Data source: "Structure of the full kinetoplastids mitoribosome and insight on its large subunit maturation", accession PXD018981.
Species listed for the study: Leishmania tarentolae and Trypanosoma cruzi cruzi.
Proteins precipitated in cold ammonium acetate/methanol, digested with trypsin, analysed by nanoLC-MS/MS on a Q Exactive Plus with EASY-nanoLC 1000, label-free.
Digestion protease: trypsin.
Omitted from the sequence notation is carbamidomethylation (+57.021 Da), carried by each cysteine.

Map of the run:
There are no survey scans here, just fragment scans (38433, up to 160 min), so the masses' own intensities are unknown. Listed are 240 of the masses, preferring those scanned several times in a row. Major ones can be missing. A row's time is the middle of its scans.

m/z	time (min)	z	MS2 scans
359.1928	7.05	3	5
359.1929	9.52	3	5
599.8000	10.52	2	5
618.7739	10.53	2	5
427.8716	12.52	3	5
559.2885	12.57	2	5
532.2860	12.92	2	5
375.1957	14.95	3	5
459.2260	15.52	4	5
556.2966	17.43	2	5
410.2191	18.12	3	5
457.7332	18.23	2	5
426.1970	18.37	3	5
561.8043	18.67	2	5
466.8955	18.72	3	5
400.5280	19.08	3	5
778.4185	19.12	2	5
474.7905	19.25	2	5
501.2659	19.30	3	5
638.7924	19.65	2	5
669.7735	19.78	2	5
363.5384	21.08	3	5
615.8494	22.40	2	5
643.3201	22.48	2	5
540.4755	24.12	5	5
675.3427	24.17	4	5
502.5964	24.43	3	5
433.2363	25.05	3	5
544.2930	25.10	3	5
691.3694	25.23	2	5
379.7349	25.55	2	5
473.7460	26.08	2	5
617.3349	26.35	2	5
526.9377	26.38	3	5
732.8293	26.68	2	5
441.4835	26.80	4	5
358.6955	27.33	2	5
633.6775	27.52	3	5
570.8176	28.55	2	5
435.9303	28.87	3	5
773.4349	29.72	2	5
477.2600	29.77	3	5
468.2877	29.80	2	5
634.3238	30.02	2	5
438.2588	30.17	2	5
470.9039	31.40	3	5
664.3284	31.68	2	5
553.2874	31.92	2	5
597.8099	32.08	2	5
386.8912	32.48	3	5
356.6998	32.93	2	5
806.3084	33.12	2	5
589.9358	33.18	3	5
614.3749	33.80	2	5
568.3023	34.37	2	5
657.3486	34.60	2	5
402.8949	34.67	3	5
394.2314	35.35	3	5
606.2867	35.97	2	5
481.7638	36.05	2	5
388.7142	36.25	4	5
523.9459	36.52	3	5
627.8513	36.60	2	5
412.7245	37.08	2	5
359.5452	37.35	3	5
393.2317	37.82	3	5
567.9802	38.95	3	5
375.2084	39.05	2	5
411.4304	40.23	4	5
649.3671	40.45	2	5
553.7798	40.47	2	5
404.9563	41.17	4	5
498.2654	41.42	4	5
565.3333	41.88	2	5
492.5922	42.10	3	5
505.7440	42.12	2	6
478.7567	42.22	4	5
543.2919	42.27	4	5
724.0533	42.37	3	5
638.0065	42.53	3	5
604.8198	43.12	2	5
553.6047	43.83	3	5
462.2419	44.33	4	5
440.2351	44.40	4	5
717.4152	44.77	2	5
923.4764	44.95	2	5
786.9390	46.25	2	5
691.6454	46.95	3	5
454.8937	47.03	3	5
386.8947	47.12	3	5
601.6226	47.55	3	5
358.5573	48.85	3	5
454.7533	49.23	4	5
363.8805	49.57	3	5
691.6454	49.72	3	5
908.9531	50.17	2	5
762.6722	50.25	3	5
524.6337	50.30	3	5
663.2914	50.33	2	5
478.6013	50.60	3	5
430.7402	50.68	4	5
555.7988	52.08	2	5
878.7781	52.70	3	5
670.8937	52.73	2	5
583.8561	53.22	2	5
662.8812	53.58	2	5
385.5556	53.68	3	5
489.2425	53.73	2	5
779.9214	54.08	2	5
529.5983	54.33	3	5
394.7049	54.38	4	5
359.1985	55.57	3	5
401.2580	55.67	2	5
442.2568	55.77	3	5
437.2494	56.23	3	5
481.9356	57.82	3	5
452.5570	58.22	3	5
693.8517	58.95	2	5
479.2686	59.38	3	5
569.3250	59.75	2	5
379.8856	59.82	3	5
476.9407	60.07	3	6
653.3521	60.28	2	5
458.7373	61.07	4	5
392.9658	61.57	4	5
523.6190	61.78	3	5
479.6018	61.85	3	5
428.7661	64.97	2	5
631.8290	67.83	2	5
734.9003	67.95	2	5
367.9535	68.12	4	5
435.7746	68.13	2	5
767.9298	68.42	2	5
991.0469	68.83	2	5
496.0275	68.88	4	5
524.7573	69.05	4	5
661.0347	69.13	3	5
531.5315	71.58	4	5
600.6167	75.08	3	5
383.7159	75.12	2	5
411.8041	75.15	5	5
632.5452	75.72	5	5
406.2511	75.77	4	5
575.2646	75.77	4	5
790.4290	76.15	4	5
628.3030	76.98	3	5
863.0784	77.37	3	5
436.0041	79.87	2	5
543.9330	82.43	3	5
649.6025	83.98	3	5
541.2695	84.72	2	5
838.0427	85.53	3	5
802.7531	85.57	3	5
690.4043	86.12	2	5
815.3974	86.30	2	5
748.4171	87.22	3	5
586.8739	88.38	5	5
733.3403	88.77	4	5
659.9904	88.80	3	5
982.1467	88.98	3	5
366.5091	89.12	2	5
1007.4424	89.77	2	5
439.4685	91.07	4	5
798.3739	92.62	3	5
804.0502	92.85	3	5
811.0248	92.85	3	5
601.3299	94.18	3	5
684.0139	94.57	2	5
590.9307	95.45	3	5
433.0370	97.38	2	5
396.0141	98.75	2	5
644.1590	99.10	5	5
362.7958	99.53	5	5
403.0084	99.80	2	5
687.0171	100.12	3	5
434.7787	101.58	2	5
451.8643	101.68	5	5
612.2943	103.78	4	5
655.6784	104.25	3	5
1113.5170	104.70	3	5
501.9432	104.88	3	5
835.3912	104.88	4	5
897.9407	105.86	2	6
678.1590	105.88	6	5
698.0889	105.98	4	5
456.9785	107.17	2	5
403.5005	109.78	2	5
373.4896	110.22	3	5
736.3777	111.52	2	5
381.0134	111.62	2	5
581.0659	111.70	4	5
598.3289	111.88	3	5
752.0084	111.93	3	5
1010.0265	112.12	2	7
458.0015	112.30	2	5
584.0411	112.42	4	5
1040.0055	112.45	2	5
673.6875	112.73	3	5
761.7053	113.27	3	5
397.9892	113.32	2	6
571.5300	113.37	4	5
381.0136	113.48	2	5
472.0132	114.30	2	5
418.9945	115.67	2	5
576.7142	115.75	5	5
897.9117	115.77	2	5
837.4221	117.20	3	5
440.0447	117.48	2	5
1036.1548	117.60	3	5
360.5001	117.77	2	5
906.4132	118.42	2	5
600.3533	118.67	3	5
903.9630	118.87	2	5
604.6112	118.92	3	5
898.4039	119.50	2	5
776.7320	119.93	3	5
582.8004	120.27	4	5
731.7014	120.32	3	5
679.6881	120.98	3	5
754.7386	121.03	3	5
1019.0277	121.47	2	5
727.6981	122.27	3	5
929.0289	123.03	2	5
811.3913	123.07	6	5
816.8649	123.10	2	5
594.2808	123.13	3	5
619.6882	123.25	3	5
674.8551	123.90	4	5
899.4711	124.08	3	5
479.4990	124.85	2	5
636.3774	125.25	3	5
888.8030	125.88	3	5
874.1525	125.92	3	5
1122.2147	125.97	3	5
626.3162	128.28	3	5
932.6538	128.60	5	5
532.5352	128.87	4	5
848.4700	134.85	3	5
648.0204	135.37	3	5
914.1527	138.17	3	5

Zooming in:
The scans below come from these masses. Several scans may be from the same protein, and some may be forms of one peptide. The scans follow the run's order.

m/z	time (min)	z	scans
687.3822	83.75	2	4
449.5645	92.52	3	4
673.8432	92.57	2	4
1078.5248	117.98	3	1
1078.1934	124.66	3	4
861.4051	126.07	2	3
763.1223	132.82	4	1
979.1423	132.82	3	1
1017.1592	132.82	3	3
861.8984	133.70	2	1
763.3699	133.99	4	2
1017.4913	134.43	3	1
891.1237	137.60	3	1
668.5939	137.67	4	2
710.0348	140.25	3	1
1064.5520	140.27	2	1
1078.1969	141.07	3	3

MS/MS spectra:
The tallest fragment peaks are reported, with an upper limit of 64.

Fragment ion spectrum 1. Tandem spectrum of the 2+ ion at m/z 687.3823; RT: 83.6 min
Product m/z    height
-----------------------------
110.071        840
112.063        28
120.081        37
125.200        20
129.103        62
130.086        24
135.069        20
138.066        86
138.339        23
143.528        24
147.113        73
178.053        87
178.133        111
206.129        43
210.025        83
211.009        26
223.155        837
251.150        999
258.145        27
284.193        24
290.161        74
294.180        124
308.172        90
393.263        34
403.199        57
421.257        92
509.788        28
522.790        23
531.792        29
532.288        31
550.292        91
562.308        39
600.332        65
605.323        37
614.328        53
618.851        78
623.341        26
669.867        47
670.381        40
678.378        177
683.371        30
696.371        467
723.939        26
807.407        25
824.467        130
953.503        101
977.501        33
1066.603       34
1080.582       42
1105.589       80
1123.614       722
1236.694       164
Sequence: HLGIEKPGTFFK
Estimated confidence: 99%
Protein: Transketolase-like pyrimidine-binding domain-containing protein (ECC02_003655, A0A7J6YAD1, Trypanosoma cruzi)
Peak labels: 147.11 = y_1, 294.18 = y_2, 696.37 = y_6, 824.47 = y_7, 953.50 = y_8, 1066.60 = y_9, 1123.61 = y_10, 562.31 = y_10 2+, 1236.69 = y_11, 618.85 = y_11 2+, 251.15 = b_2, 308.17 = b_3, 421.26 = b_4, 550.29 = b_5, 1080.58 = b_10, 614.33 = b_11 2+, 129.10 = y_1-H2O, 130.09 = y_1-NH3, 1105.59 = y_10-H2O, 290.16 = b_3-H2O, 532.29 = b_5-H2O, 531.79 = b_10-H2O 2+, 605.32 = b_11-H2O 2+, 223.16 = a_2, 393.26 = a_4, 678.38 = p-H2O 2+, 258.15 = int EK, 403.20 = int PGTF, 110.07 = imm(H), 120.08 = imm(F)

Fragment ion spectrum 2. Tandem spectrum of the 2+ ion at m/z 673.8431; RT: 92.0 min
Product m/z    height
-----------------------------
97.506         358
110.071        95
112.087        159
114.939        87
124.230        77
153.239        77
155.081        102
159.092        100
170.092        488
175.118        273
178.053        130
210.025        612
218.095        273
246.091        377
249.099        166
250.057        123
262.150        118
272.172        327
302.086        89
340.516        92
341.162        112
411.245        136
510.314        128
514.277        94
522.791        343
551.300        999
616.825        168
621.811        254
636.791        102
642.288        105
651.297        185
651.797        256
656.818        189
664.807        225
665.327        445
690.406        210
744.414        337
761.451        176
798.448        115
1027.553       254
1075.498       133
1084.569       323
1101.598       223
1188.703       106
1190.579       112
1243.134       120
Sequence: NMGPWAYVRPR
Estimated confidence: 99%
Protein: Transketolase-like pyrimidine-binding domain-containing protein (ECC02_003655, A0A7J6YAD1, Trypanosoma cruzi)
Peak labels: 175.12 = y_1, 272.17 = y_2, 690.41 = y_5, 761.45 = y_6, 522.79 = y_8 2+, 1101.60 = y_9, 551.30 = y_9 2+, 616.83 = y_10 2+, 246.09 = b_2, 411.25 = y_3-NH3, 510.31 = y_4-NH3, 744.41 = y_6-NH3, 1027.55 = y_8-NH3, 514.28 = y_8-NH3 2+, 1084.57 = y_9-NH3, 218.10 = a_2, 665.33 = p-NH3 2+, 155.08 = int GP, 341.16 = int GPW, 112.09 = imm(R-NH3), 159.09 = imm(W)

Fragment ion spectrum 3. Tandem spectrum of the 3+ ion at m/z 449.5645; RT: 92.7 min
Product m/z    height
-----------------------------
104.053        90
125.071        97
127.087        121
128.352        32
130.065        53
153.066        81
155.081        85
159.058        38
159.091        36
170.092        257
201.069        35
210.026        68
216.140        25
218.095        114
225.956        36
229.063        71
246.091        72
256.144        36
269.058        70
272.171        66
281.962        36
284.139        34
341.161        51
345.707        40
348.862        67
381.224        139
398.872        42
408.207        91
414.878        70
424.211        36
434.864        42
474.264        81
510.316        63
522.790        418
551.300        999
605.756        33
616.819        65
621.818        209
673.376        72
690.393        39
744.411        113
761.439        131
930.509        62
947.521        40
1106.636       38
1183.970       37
Same neutral mass as scan 2, in a different charge state. The peaks in common include scan 2's b_2, y_2, y_6, y_8 2+, y_9 2+ and y_10 2+.
Sequence: NMGPWAYVRPR
Estimated confidence: 99%
Protein: Transketolase-like pyrimidine-binding domain-containing protein (ECC02_003655, A0A7J6YAD1, Trypanosoma cruzi)
Peak labels: 272.17 = y_2, 345.71 = y_5 2+, 761.44 = y_6, 381.22 = y_6 2+, 947.52 = y_7, 474.26 = y_7 2+, 522.79 = y_8 2+, 348.86 = y_8 3+, 551.30 = y_9 2+, 616.82 = y_10 2+, 246.09 = b_2, 510.32 = y_4-NH3, 673.38 = y_5-NH3, 744.41 = y_6-NH3, 229.06 = b_2-NH3, 218.10 = a_2, 127.09 = int GP-CO, 155.08 = int GP, 256.14 = int PW-CO, 284.14 = int PW, 341.16 = int GPW, 104.05 = imm(M), 159.09 = imm(W)

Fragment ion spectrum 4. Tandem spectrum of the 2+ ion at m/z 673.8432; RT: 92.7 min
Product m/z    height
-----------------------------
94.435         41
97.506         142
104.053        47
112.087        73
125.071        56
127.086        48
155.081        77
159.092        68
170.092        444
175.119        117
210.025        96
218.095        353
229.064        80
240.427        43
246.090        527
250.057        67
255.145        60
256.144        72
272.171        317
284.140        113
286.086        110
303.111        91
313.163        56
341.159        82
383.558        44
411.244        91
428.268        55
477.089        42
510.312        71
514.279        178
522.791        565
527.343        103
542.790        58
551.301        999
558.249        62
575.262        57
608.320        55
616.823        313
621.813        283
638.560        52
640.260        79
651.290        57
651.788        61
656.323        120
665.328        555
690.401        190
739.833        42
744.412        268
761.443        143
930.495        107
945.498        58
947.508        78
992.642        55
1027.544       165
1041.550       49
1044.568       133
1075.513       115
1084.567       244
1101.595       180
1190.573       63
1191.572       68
Same neutral mass as scan 3, in a different charge state and at about the same time. Shared peaks include that scan's b_2, y_2, y_6, y_7, y_8 2+, y_9 2+ and y_10 2+.
Sequence: NMGPWAYVRPR
Estimated confidence: 99%
Protein: Transketolase-like pyrimidine-binding domain-containing protein (ECC02_003655, A0A7J6YAD1, Trypanosoma cruzi)
Peak labels: 175.12 = y_1, 272.17 = y_2, 428.27 = y_3, 527.34 = y_4, 690.40 = y_5, 761.44 = y_6, 947.51 = y_7, 1044.57 = y_8, 522.79 = y_8 2+, 1101.60 = y_9, 551.30 = y_9 2+, 616.82 = y_10 2+, 246.09 = b_2, 303.11 = b_3, 1075.51 = b_9, 255.15 = y_2-NH3, 411.24 = y_3-NH3, 510.31 = y_4-NH3, 744.41 = y_6-NH3, 930.50 = y_7-NH3, 1027.54 = y_8-NH3, 514.28 = y_8-NH3 2+, 1084.57 = y_9-NH3, 542.79 = y_9-NH3 2+, 229.06 = b_2-NH3, 286.09 = b_3-NH3, 640.26 = b_6-NH3, 218.10 = a_2, 665.33 = p-NH3 2+, 127.09 = int GP-CO, 155.08 = int GP, 256.14 = int PW-CO, 284.14 = int PW, 341.16 = int GPW, 104.05 = imm(M), 112.09 = imm(R-NH3), 159.09 = imm(W)

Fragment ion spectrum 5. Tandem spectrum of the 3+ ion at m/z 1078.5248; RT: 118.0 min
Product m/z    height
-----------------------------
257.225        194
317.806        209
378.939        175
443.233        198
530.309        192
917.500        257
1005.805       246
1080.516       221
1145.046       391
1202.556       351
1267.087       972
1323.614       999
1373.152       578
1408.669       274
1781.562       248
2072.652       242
Sequence: YIGRPTAASPSTGYGSVHVEEEN[Deamidated]ELVAQALS
Estimated confidence: 80%
Protein: Transketolase-like pyrimidine-binding domain-containing protein (ECC02_003655, A0A7J6YAD1, Trypanosoma cruzi), if the peptide is right
Peak labels: 917.50 = b_9, 1080.52 = b_21 2+, 1145.05 = b_22 2+, 1202.56 = b_23 2+, 1267.09 = b_24 2+, 1323.61 = b_25 2+, 1373.15 = b_26 2+, 1408.67 = b_27 2+

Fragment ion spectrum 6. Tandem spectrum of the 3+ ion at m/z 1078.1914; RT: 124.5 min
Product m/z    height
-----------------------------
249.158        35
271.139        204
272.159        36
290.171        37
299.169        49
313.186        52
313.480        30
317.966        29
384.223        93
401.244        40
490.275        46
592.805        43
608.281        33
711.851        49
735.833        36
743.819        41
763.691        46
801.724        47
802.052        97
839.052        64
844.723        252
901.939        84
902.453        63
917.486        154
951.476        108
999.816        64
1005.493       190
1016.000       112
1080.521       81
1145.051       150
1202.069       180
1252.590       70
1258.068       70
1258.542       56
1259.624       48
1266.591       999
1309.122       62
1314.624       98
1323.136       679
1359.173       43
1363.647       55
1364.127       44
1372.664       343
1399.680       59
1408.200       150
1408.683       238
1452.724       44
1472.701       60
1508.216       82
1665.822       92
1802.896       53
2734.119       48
Sequence: YIGRPTAASPSTGYGSVHVEEENELVAQALS
Estimated confidence: 90%
Protein: Transketolase-like pyrimidine-binding domain-containing protein (ECC02_003655, A0A7J6YAD1, Trypanosoma cruzi)
Peak labels: 290.17 = y_3, 490.28 = b_4, 917.49 = b_9, 1259.62 = b_13, 711.85 = b_14 2+, 1665.82 = b_17, 1802.90 = b_18, 901.94 = b_18 2+, 951.48 = b_19 2+, 1016.00 = b_20 2+, 1080.52 = b_21 2+, 1145.05 = b_22 2+, 1202.07 = b_23 2+, 1266.59 = b_24 2+, 1323.14 = b_25 2+, 1372.66 = b_26 2+, 1408.20 = b_27 2+, 272.16 = y_3-H2O, 1314.62 = y_12-NH3, 592.81 = b_12-H2O 2+, 1258.07 = b_24-NH3 2+, 1363.65 = b_26-H2O 2+, 1364.13 = b_26-NH3 2+, 1399.68 = b_27-NH3 2+, 249.16 = a_2, 271.14 = int AQA, 299.17 = int VAQ, 313.19 = int QAL, 384.22 = int AQAL

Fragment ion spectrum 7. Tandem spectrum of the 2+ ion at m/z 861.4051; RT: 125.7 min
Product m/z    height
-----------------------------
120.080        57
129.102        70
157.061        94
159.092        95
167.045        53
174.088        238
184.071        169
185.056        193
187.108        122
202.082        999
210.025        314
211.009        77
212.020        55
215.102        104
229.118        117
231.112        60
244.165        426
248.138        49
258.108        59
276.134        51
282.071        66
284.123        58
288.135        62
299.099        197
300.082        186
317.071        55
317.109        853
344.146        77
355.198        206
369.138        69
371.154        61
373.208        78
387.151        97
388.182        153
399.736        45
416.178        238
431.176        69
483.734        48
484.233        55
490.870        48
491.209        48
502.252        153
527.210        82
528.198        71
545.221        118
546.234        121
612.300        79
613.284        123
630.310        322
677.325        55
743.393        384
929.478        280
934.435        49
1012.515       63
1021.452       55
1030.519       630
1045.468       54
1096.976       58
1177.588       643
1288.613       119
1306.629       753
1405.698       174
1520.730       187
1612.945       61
Sequence: NSDVEFTWLQEEPK
Estimated confidence: 99%
Protein: Transketolase-like pyrimidine-binding domain-containing protein (ECC02_003655, A0A7J6YAD1, Trypanosoma cruzi)
Peak labels: 244.17 = y_2, 373.21 = y_3, 502.25 = y_4, 630.31 = y_5, 743.39 = y_6, 929.48 = y_7, 1030.52 = y_8, 1177.59 = y_9, 1306.63 = y_10, 1405.70 = y_11, 1520.73 = y_12, 202.08 = b_2, 317.11 = b_3, 416.18 = b_4, 545.22 = b_5, 129.10 = y_1-H2O, 355.20 = y_3-H2O, 612.30 = y_5-H2O, 613.28 = y_5-NH3, 1012.52 = y_8-H2O, 1288.61 = y_10-H2O, 184.07 = b_2-H2O, 185.06 = b_2-NH3, 299.10 = b_3-H2O, 300.08 = b_3-NH3, 527.21 = b_5-H2O, 528.20 = b_5-NH3, 174.09 = a_2, 388.18 = a_4, 187.11 = int DV-CO, 215.10 = int DV, 229.12 = int VE, 258.11 = int QE, 288.14 = int TW, 344.15 = int DVE, 369.14 = int QEE-H2O, 387.15 = int QEE, 431.18 = int SDVE, 120.08 = imm(F), 159.09 = imm(W)

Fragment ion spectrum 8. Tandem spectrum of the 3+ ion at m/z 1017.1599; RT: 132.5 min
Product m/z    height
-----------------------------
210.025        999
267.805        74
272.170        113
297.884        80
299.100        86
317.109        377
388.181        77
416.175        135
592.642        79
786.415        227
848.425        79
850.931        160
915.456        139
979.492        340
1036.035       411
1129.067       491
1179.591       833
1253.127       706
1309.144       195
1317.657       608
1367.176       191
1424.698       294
Sequence: NSDVEFTWLQEEPKNMGPWAYVRPR
Estimated confidence: 99%
Protein: Transketolase-like pyrimidine-binding domain-containing protein (ECC02_003655, A0A7J6YAD1, Trypanosoma cruzi)
Peak labels: 272.17 = y_2, 786.42 = y_13 2+, 850.93 = y_14 2+, 915.46 = y_15 2+, 979.49 = y_16 2+, 1036.04 = y_17 2+, 1129.07 = y_18 2+, 1179.59 = y_19 2+, 1253.13 = y_20 2+, 1317.66 = y_21 2+, 1367.18 = y_22 2+, 1424.70 = y_23 2+, 317.11 = b_3, 416.18 = b_4, 1309.14 = y_21-NH3 2+, 299.10 = b_3-H2O, 388.18 = a_4

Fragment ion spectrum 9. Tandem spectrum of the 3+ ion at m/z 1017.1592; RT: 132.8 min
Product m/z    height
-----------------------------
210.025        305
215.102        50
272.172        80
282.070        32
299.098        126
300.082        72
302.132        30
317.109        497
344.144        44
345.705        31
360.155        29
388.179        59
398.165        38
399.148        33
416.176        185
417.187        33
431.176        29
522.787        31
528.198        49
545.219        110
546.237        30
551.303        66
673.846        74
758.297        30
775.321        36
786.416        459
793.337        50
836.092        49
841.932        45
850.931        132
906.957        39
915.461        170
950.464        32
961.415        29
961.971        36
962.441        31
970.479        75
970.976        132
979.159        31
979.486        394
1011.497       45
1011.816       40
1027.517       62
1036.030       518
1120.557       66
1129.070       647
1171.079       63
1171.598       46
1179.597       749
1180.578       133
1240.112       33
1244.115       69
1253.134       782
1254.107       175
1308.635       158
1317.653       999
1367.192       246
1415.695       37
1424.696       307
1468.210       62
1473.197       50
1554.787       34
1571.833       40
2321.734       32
Same precursor as scan 8 and at about the same time. Shared peaks include that scan's y_16 2+, y_17 2+, y_18 2+, y_19 2+, y_20 2+, y_21 2+, y_22 2+ and y_23 2+.
Sequence: NSDVEFTWLQEEPKNMGPWAYVRPR
Estimated confidence: 99%
Protein: Transketolase-like pyrimidine-binding domain-containing protein (ECC02_003655, A0A7J6YAD1, Trypanosoma cruzi)
Peak labels: 272.17 = y_2, 345.71 = y_5 2+, 522.79 = y_8 2+, 551.30 = y_9 2+, 673.85 = y_11 2+, 1571.83 = y_13, 786.42 = y_13 2+, 850.93 = y_14 2+, 915.46 = y_15 2+, 979.49 = y_16 2+, 1036.03 = y_17 2+, 1129.07 = y_18 2+, 1179.60 = y_19 2+, 1253.13 = y_20 2+, 1317.65 = y_21 2+, 1367.19 = y_22 2+, 1424.70 = y_23 2+, 1468.21 = y_24 2+, 317.11 = b_3, 416.18 = b_4, 545.22 = b_5, 793.34 = b_7, 1554.79 = y_13-NH3, 841.93 = y_14-H2O 2+, 906.96 = y_15-NH3 2+, 970.48 = y_16-H2O 2+, 970.98 = y_16-NH3 2+, 1027.52 = y_17-NH3 2+, 1120.56 = y_18-NH3 2+, 1171.08 = y_19-NH3 2+, 1244.12 = y_20-H2O 2+, 1308.64 = y_21-H2O 2+, 1415.70 = y_23-H2O 2+, 299.10 = b_3-H2O, 300.08 = b_3-NH3, 398.17 = b_4-H2O, 399.15 = b_4-NH3, 528.20 = b_5-NH3, 775.32 = b_7-H2O, 961.42 = b_8-H2O, 388.18 = a_4, 215.10 = int DV, 302.13 = int SDV, 344.14 = int DVE, 431.18 = int SDVE

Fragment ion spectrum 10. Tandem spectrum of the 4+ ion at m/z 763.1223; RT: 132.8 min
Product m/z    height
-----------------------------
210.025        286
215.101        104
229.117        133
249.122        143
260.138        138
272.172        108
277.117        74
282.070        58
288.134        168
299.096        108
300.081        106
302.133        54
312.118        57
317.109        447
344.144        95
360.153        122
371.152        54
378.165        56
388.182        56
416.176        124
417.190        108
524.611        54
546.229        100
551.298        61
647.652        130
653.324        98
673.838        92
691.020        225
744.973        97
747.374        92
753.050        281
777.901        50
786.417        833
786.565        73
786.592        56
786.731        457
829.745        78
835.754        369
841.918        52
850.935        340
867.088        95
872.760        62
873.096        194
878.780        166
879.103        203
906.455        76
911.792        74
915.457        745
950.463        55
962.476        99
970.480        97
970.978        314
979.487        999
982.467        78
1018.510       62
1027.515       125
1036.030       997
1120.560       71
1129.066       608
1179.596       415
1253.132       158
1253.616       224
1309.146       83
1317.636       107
Same neutral mass as scan 8, at another charge and at about the same time. Shared peaks include that scan's y_14 2+, y_15 2+, y_16 2+, y_17 2+, y_18 2+, y_19 2+, y_20 2+ and y_21 2+.
Sequence: NSDVEFTWLQEEPKNMGPWAYVRPR
Estimated confidence: 99%
Protein: Transketolase-like pyrimidine-binding domain-containing protein (ECC02_003655, A0A7J6YAD1, Trypanosoma cruzi)
Peak labels: 272.17 = y_2, 551.30 = y_9 2+, 673.84 = y_11 2+, 786.42 = y_13 2+, 524.61 = y_13 3+, 850.94 = y_14 2+, 915.46 = y_15 2+, 979.49 = y_16 2+, 653.32 = y_16 3+, 1036.03 = y_17 2+, 691.02 = y_17 3+, 1129.07 = y_18 2+, 753.05 = y_18 3+, 1179.60 = y_19 2+, 786.73 = y_19 3+, 1253.13 = y_20 2+, 835.75 = y_20 3+, 1317.64 = y_21 2+, 878.78 = y_21 3+, 911.79 = y_22 3+, 317.11 = b_3, 416.18 = b_4, 777.90 = y_13-NH3 2+, 841.92 = y_14-H2O 2+, 906.46 = y_15-H2O 2+, 970.48 = y_16-H2O 2+, 970.98 = y_16-NH3 2+, 1027.52 = y_17-NH3 2+, 1120.56 = y_18-NH3 2+, 1309.15 = y_21-NH3 2+, 299.10 = b_3-H2O, 300.08 = b_3-NH3, 388.18 = a_4, 215.10 = int DV, 229.12 = int VE, 249.12 = int FT, 260.14 = int TW-CO, 277.12 = int EF, 288.13 = int TW, 302.13 = int SDV, 344.14 = int DVE, 360.15 = int EFT-H2O, 378.17 = int EFT

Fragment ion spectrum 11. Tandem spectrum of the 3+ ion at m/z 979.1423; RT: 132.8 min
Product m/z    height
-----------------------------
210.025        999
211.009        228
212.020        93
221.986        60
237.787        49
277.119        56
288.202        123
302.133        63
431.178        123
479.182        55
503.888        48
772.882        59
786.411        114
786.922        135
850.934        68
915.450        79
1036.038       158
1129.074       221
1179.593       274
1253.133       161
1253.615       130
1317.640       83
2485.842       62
Relative to scan 9, this peptide measures about 114.05 Da lighter. The peaks in common include scan 9's y_13 2+, y_14 2+, y_15 2+, y_17 2+, y_18 2+, y_19 2+, y_20 2+ and y_21 2+. Shifted by that mass: scan 9's b_4 to 302.13 (b_3 here), b_5 to 431.18 (b_4 here).
Sequence: SDVEFTWLQEEPKNMGPWAYVRPR
Estimated confidence: 90%
Protein: Transketolase-like pyrimidine-binding domain-containing protein (ECC02_003655, A0A7J6YAD1, Trypanosoma cruzi)
Peak labels: 786.41 = y_13 2+, 850.93 = y_14 2+, 915.45 = y_15 2+, 1036.04 = y_17 2+, 1129.07 = y_18 2+, 1179.59 = y_19 2+, 1253.13 = y_20 2+, 1317.64 = y_21 2+, 302.13 = b_3, 431.18 = b_4

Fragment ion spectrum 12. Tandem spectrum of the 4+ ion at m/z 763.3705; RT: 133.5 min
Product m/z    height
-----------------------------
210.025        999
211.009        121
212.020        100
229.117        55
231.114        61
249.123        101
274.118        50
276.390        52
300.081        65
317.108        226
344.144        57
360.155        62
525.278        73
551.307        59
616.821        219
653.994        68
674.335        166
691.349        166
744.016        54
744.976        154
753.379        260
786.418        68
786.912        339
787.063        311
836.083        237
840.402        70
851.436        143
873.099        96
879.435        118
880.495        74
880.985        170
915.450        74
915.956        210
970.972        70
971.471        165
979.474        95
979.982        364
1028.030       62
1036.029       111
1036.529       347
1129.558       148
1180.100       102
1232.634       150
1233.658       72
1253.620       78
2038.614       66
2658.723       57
Against scan 10, the neutral mass is about 0.99 Da heavier. Recurring here: that scan's b_3 and y_9 2+. Shifted by that mass, divided by the ion's charge: scan 10's y_11 2+ to 674.34, y_13 2+ to 786.91, y_14 2+ to 851.44, y_15 2+ to 915.96, y_16 2+ to 979.98.
Sequence: NSDVEFTWLQEEPKN[Deamidated]MGPWAYVRPR
Estimated confidence: 99%
Protein: Transketolase-like pyrimidine-binding domain-containing protein (ECC02_003655, A0A7J6YAD1, Trypanosoma cruzi)
Peak labels: 551.31 = y_9 2+, 1232.63 = y_10, 616.82 = y_10 2+, 674.34 = y_11 2+, 786.91 = y_13 2+, 851.44 = y_14 2+, 915.96 = y_15 2+, 979.98 = y_16 2+, 1036.53 = y_17 2+, 691.35 = y_17 3+, 1129.56 = y_18 2+, 753.38 = y_18 3+, 1180.10 = y_19 2+, 787.06 = y_19 3+, 1253.62 = y_20 2+, 836.08 = y_20 3+, 979.47 = y_24 3+, 317.11 = b_3, 970.97 = y_16-H2O 2+, 971.47 = y_16-NH3 2+, 300.08 = b_3-NH3, 229.12 = int VE, 231.11 = int FT-H2O, 249.12 = int FT, 344.14 = int DVE

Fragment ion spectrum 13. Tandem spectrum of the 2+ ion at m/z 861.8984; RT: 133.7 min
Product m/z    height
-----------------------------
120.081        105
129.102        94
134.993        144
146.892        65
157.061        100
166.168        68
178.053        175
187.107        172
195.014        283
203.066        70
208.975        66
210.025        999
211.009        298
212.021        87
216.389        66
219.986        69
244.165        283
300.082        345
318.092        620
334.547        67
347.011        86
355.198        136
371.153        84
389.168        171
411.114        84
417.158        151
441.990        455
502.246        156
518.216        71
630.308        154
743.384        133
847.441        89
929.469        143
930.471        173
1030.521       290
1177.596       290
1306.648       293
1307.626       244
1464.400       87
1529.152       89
Compared with scan 7, this peptide measures about 0.99 Da heavier. Shared peaks include scan 7's y_2, y_4, y_5, y_6, y_7, y_8, y_9 and y_10. Shifted by that mass: scan 7's b_2 to 203.07, b_3 to 318.09, b_4 to 417.16.
Sequence: N[Deamidated]SDVEFTWLQEEPK
Estimated confidence: 98%
Protein: Transketolase-like pyrimidine-binding domain-containing protein (ECC02_003655, A0A7J6YAD1, Trypanosoma cruzi)
Peak labels: 244.17 = y_2, 502.25 = y_4, 630.31 = y_5, 743.38 = y_6, 929.47 = y_7, 1030.52 = y_8, 1177.60 = y_9, 1306.65 = y_10, 203.07 = b_2, 318.09 = b_3, 417.16 = b_4, 129.10 = y_1-H2O, 355.20 = y_3-H2O, 300.08 = b_3-H2O, 389.17 = a_4, 120.08 = imm(F)

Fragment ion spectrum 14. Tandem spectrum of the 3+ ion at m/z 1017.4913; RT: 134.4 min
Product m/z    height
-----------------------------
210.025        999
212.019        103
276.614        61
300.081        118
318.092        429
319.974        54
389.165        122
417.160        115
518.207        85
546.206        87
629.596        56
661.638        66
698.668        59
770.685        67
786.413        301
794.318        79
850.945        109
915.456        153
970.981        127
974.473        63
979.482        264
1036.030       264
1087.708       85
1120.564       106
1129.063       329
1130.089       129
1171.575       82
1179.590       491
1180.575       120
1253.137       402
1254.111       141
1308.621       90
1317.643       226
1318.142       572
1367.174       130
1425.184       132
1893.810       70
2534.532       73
Compared with scan 10, the neutral mass is about 0.99 Da heavier. Shared peaks include scan 10's y_14 2+, y_15 2+, y_16 2+, y_17 2+, y_18 2+, y_19 2+, y_20 2+ and y_21 2+. Moved by the same mass: scan 10's b_3 to 318.09, b_4 to 417.16.
Sequence: N[Deamidated]SDVEFTWLQEEPKNMGPWAYVRPR
Estimated confidence: 80%
Protein: Transketolase-like pyrimidine-binding domain-containing protein (ECC02_003655, A0A7J6YAD1, Trypanosoma cruzi), if the peptide is right
Peak labels: 786.41 = y_13 2+, 850.95 = y_14 2+, 915.46 = y_15 2+, 979.48 = y_16 2+, 1036.03 = y_17 2+, 1129.06 = y_18 2+, 1179.59 = y_19 2+, 1253.14 = y_20 2+, 1317.64 = y_21 2+, 1367.17 = y_22 2+, 318.09 = b_3, 417.16 = b_4, 546.21 = b_5, 794.32 = b_7, 970.98 = y_16-NH3 2+, 1120.56 = y_18-NH3 2+, 1308.62 = y_21-H2O 2+, 300.08 = b_3-H2O, 389.17 = a_4, 518.21 = a_5, 1318.14 = y_21 2+ M+1

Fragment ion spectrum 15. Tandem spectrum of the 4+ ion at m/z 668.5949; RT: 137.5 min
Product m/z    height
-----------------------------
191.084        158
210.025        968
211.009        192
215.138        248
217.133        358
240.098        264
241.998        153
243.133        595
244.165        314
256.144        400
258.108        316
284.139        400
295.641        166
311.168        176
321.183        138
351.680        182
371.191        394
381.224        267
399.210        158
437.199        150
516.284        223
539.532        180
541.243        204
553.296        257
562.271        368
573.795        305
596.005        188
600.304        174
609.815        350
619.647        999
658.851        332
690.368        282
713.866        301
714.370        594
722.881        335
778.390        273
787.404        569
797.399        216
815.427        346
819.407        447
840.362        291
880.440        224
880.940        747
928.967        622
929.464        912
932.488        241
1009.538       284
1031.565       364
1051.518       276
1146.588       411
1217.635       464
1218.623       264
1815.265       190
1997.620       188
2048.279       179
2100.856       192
Sequence: LEQLSPFPWEQVADVLEKYHSR
Estimated confidence: 99%
Protein: Transketolase-like pyrimidine-binding domain-containing protein (ECC02_003655, A0A7J6YAD1, Trypanosoma cruzi)
Peak labels: 399.21 = y_3, 562.27 = y_4, 690.37 = y_5, 819.41 = y_6, 932.49 = y_7, 1031.57 = y_8, 516.28 = y_8 2+, 1146.59 = y_9, 573.80 = y_9 2+, 1217.64 = y_10, 658.85 = y_11 2+, 722.88 = y_12 2+, 787.40 = y_13 2+, 880.44 = y_14 2+, 928.97 = y_15 2+, 619.65 = y_15 3+, 243.13 = b_2, 371.19 = b_3, 815.43 = b_7, 600.30 = y_10-H2O 2+, 713.87 = y_12-H2O 2+, 714.37 = y_12-NH3 2+, 778.39 = y_13-H2O 2+, 553.30 = b_5-H2O, 215.14 = a_2, 240.10 = int EQ-H2O, 256.14 = int PW-CO, 258.11 = int EQ, 284.14 = int PW, 541.24 = int PWEQ, 929.46 = y_15 2+ M+1

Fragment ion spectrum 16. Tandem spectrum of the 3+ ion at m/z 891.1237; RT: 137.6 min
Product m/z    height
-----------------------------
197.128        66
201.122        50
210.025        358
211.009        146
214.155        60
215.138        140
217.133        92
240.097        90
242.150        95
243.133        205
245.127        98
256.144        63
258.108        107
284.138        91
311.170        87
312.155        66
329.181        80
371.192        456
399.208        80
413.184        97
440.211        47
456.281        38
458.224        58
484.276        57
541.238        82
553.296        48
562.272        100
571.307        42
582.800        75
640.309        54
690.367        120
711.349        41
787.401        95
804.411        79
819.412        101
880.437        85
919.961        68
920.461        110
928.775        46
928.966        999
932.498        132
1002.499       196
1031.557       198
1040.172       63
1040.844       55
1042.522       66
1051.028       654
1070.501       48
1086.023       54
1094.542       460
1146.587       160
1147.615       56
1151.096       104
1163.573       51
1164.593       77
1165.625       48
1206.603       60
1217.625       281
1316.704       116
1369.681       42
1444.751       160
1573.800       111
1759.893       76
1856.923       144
The same neutral mass as scan 15, in a different charge state and at about the same time. Shared peaks include that scan's y_6, y_7, y_8, y_9, y_10, y_13 2+, y_14 2+ and y_15 2+.
Sequence: LEQLSPFPWEQVADVLEKYHSR
Estimated confidence: 99%
Protein: Transketolase-like pyrimidine-binding domain-containing protein (ECC02_003655, A0A7J6YAD1, Trypanosoma cruzi)
Peak labels: 399.21 = y_3, 562.27 = y_4, 690.37 = y_5, 819.41 = y_6, 932.50 = y_7, 1031.56 = y_8, 1146.59 = y_9, 1217.63 = y_10, 1316.70 = y_11, 1444.75 = y_12, 1573.80 = y_13, 787.40 = y_13 2+, 880.44 = y_14 2+, 1856.92 = y_15, 928.97 = y_15 2+, 1002.50 = y_16 2+, 1051.03 = y_17 2+, 1094.54 = y_18 2+, 243.13 = b_2, 371.19 = b_3, 484.28 = b_4, 571.31 = b_5, 919.96 = y_15-H2O 2+, 920.46 = y_15-NH3 2+, 1042.52 = y_17-NH3 2+, 1086.02 = y_18-NH3 2+, 1206.60 = y_20-NH3 2+, 553.30 = b_5-H2O, 215.14 = a_2, 456.28 = a_4, 201.12 = int LS, 214.16 = int QL-CO, 217.13 = int PF-CO, 240.10 = int EQ-H2O, 242.15 = int QL, 245.13 = int PF, 256.14 = int PW-CO, 258.11 = int EQ, 284.14 = int PW, 311.17 = int QLS-H2O, 329.18 = int QLS, 413.18 = int PWE, 458.22 = int EQLS, 541.24 = int PWEQ, 640.31 = int PWEQV, 711.35 = int PWEQVA

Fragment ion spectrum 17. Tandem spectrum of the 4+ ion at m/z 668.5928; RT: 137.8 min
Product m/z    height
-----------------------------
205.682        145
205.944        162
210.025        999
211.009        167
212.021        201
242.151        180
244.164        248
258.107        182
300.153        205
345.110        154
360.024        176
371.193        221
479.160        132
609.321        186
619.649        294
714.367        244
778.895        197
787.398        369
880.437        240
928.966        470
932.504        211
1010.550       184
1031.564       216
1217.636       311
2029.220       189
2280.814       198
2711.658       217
Same neutral mass as scan 16, at another charge and at about the same time. Recurring here: that scan's b_3, y_7, y_8, y_10, y_13 2+, y_14 2+ and y_15 2+.
Sequence: LEQLSPFPWEQVADVLEKYHSR
Estimated confidence: 90%
Protein: Transketolase-like pyrimidine-binding domain-containing protein (ECC02_003655, A0A7J6YAD1, Trypanosoma cruzi)
Peak labels: 932.50 = y_7, 1031.56 = y_8, 1217.64 = y_10, 609.32 = y_10 2+, 787.40 = y_13 2+, 880.44 = y_14 2+, 928.97 = y_15 2+, 619.65 = y_15 3+, 371.19 = b_3, 714.37 = y_12-NH3 2+, 778.90 = y_13-NH3 2+, 242.15 = int QL, 258.11 = int EQ

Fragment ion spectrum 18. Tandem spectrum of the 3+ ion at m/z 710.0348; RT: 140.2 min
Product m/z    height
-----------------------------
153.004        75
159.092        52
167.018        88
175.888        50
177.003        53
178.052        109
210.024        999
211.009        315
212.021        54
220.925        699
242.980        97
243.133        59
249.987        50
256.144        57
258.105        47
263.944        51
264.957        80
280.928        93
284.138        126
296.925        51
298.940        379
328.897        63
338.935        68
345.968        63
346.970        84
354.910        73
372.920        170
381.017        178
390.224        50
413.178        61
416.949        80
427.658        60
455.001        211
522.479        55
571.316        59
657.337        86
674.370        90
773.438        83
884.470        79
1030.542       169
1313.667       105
Relative to scan 16, the neutral mass is about 543.27 Da lighter. The peaks in common include that scan's b_2. Moved by the same mass, divided by the ion's charge: that scan's y_10 to 674.37 (y_6 here), y_11 to 773.44 (y_7 here), y_13 to 1030.54 (y_9 here), y_15 to 1313.67 (y_11 here), y_15 2+ to 657.34 (y_11 2+ here).
Sequence: LEQLSPFPWEQVADVLEK
Estimated confidence: 90%
Protein: Transketolase-like pyrimidine-binding domain-containing protein (ECC02_003655, A0A7J6YAD1, Trypanosoma cruzi)
Peak labels: 674.37 = y_6, 773.44 = y_7, 1030.54 = y_9, 1313.67 = y_11, 657.34 = y_11 2+, 243.13 = b_2, 884.47 = y_8-NH3, 159.09 = imm(W)

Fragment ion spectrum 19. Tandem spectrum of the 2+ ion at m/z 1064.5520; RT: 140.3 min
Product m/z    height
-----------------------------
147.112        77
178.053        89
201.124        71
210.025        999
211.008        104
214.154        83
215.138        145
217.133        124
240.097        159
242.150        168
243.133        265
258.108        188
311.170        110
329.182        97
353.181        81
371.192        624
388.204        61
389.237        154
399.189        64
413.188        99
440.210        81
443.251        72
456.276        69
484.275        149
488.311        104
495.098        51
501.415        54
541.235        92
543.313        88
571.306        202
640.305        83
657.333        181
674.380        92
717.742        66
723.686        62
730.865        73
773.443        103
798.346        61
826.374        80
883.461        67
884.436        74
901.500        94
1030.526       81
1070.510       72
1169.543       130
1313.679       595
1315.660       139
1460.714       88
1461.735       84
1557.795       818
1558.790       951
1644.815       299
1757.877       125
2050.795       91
Same neutral mass as scan 18, in a different charge state and at about the same time. The peaks in common include that scan's b_2, y_6, y_7, y_9, y_11 and y_11 2+.
Sequence: LEQLSPFPWEQVADVLEK
Estimated confidence: 99%
Protein: Transketolase-like pyrimidine-binding domain-containing protein (ECC02_003655, A0A7J6YAD1, Trypanosoma cruzi)
Peak labels: 147.11 = y_1, 389.24 = y_3, 488.31 = y_4, 674.38 = y_6, 773.44 = y_7, 901.50 = y_8, 1030.53 = y_9, 1313.68 = y_11, 657.33 = y_11 2+, 1460.71 = y_12, 730.87 = y_12 2+, 1557.80 = y_13, 1644.82 = y_14, 1757.88 = y_15, 243.13 = b_2, 371.19 = b_3, 484.28 = b_4, 571.31 = b_5, 353.18 = b_3-H2O, 215.14 = a_2, 543.31 = a_5, 201.12 = int LS, 214.15 = int QL-CO, 240.10 = int EQ-H2O, 242.15 = int QL, 258.11 = int EQ, 311.17 = int QLS-H2O, 329.18 = int QLS, 541.24 = int PWEQ, 640.31 = int PWEQV, 1558.79 = y_13 M+1

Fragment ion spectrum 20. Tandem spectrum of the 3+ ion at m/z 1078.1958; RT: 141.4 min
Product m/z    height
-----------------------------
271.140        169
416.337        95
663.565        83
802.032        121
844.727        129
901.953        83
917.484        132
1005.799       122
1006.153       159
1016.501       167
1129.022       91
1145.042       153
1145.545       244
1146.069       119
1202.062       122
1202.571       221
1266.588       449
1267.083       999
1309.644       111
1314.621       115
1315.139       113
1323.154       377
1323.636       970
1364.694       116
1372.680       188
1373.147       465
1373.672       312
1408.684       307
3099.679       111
The same precursor as scan 6, but 17 min later. The peaks in common include scan 6's b_9, b_18 2+, b_22 2+, b_23 2+, b_24 2+ and b_26 2+.
Sequence: YIGRPTAASPSTGYGSVHVEEENELVAQALS
Estimated confidence: 90%
Protein: Transketolase-like pyrimidine-binding domain-containing protein (ECC02_003655, A0A7J6YAD1, Trypanosoma cruzi)
Peak labels: 1202.57 = y_11, 1323.64 = y_26 2+, 917.48 = b_9, 901.95 = b_18 2+, 1145.04 = b_22 2+, 1202.06 = b_23 2+, 1266.59 = b_24 2+, 1372.68 = b_26 2+, 1314.62 = y_12-NH3, 1315.14 = y_26-NH3 2+, 271.14 = int AQA, 1145.55 = b_22 2+ M+1, 1267.08 = b_24 2+ M+1

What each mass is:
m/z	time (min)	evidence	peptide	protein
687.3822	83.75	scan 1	HLGIEKPGTFFK	Transketolase-like pyrimidine-binding domain-containing protein (A0A7J6YAD1)
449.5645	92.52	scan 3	NMGPWAYVRPR	Transketolase-like pyrimidine-binding domain-containing protein (A0A7J6YAD1)
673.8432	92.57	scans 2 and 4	NMGPWAYVRPR	Transketolase-like pyrimidine-binding domain-containing protein (A0A7J6YAD1)
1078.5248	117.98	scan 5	YIGRPTAASPSTGYGSVHVEEEN[Deamidated]ELVAQALS (uncertain)	Transketolase-like pyrimidine-binding domain-containing protein (A0A7J6YAD1), if the peptide is right
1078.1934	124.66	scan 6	YIGRPTAASPSTGYGSVHVEEENELVAQALS	Transketolase-like pyrimidine-binding domain-containing protein (A0A7J6YAD1)
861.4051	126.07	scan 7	NSDVEFTWLQEEPK	Transketolase-like pyrimidine-binding domain-containing protein (A0A7J6YAD1)
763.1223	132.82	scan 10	NSDVEFTWLQEEPKNMGPWAYVRPR	Transketolase-like pyrimidine-binding domain-containing protein (A0A7J6YAD1)
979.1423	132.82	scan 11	SDVEFTWLQEEPKNMGPWAYVRPR	Transketolase-like pyrimidine-binding domain-containing protein (A0A7J6YAD1)
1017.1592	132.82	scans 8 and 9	NSDVEFTWLQEEPKNMGPWAYVRPR	Transketolase-like pyrimidine-binding domain-containing protein (A0A7J6YAD1)
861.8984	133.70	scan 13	N[Deamidated]SDVEFTWLQEEPK	Transketolase-like pyrimidine-binding domain-containing protein (A0A7J6YAD1)
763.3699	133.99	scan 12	NSDVEFTWLQEEPKN[Deamidated]MGPWAYVRPR	Transketolase-like pyrimidine-binding domain-containing protein (A0A7J6YAD1)
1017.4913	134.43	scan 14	N[Deamidated]SDVEFTWLQEEPKNMGPWAYVRPR (uncertain)	Transketolase-like pyrimidine-binding domain-containing protein (A0A7J6YAD1), if the peptide is right
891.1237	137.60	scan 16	LEQLSPFPWEQVADVLEKYHSR	Transketolase-like pyrimidine-binding domain-containing protein (A0A7J6YAD1)
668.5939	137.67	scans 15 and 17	LEQLSPFPWEQVADVLEKYHSR	Transketolase-like pyrimidine-binding domain-containing protein (A0A7J6YAD1)
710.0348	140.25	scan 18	LEQLSPFPWEQVADVLEK	Transketolase-like pyrimidine-binding domain-containing protein (A0A7J6YAD1)
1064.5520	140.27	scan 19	LEQLSPFPWEQVADVLEK	Transketolase-like pyrimidine-binding domain-containing protein (A0A7J6YAD1)
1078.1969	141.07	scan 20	YIGRPTAASPSTGYGSVHVEEENELVAQALS	Transketolase-like pyrimidine-binding domain-containing protein (A0A7J6YAD1)

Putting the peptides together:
- Scans 1, 2, 3, 4, 6, 7, 8, 9, 10, 11, 12, 13, 15, 16, 17, 18, 19 and 20: 8 peptides of Transketolase-like pyrimidine-binding domain-containing protein (ECC02_003655, A0A7J6YAD1, Trypanosoma cruzi). These scans cover residues 912-958 and 965-1007 of its 1007 residues. Scans 5 and 14 may belong here too.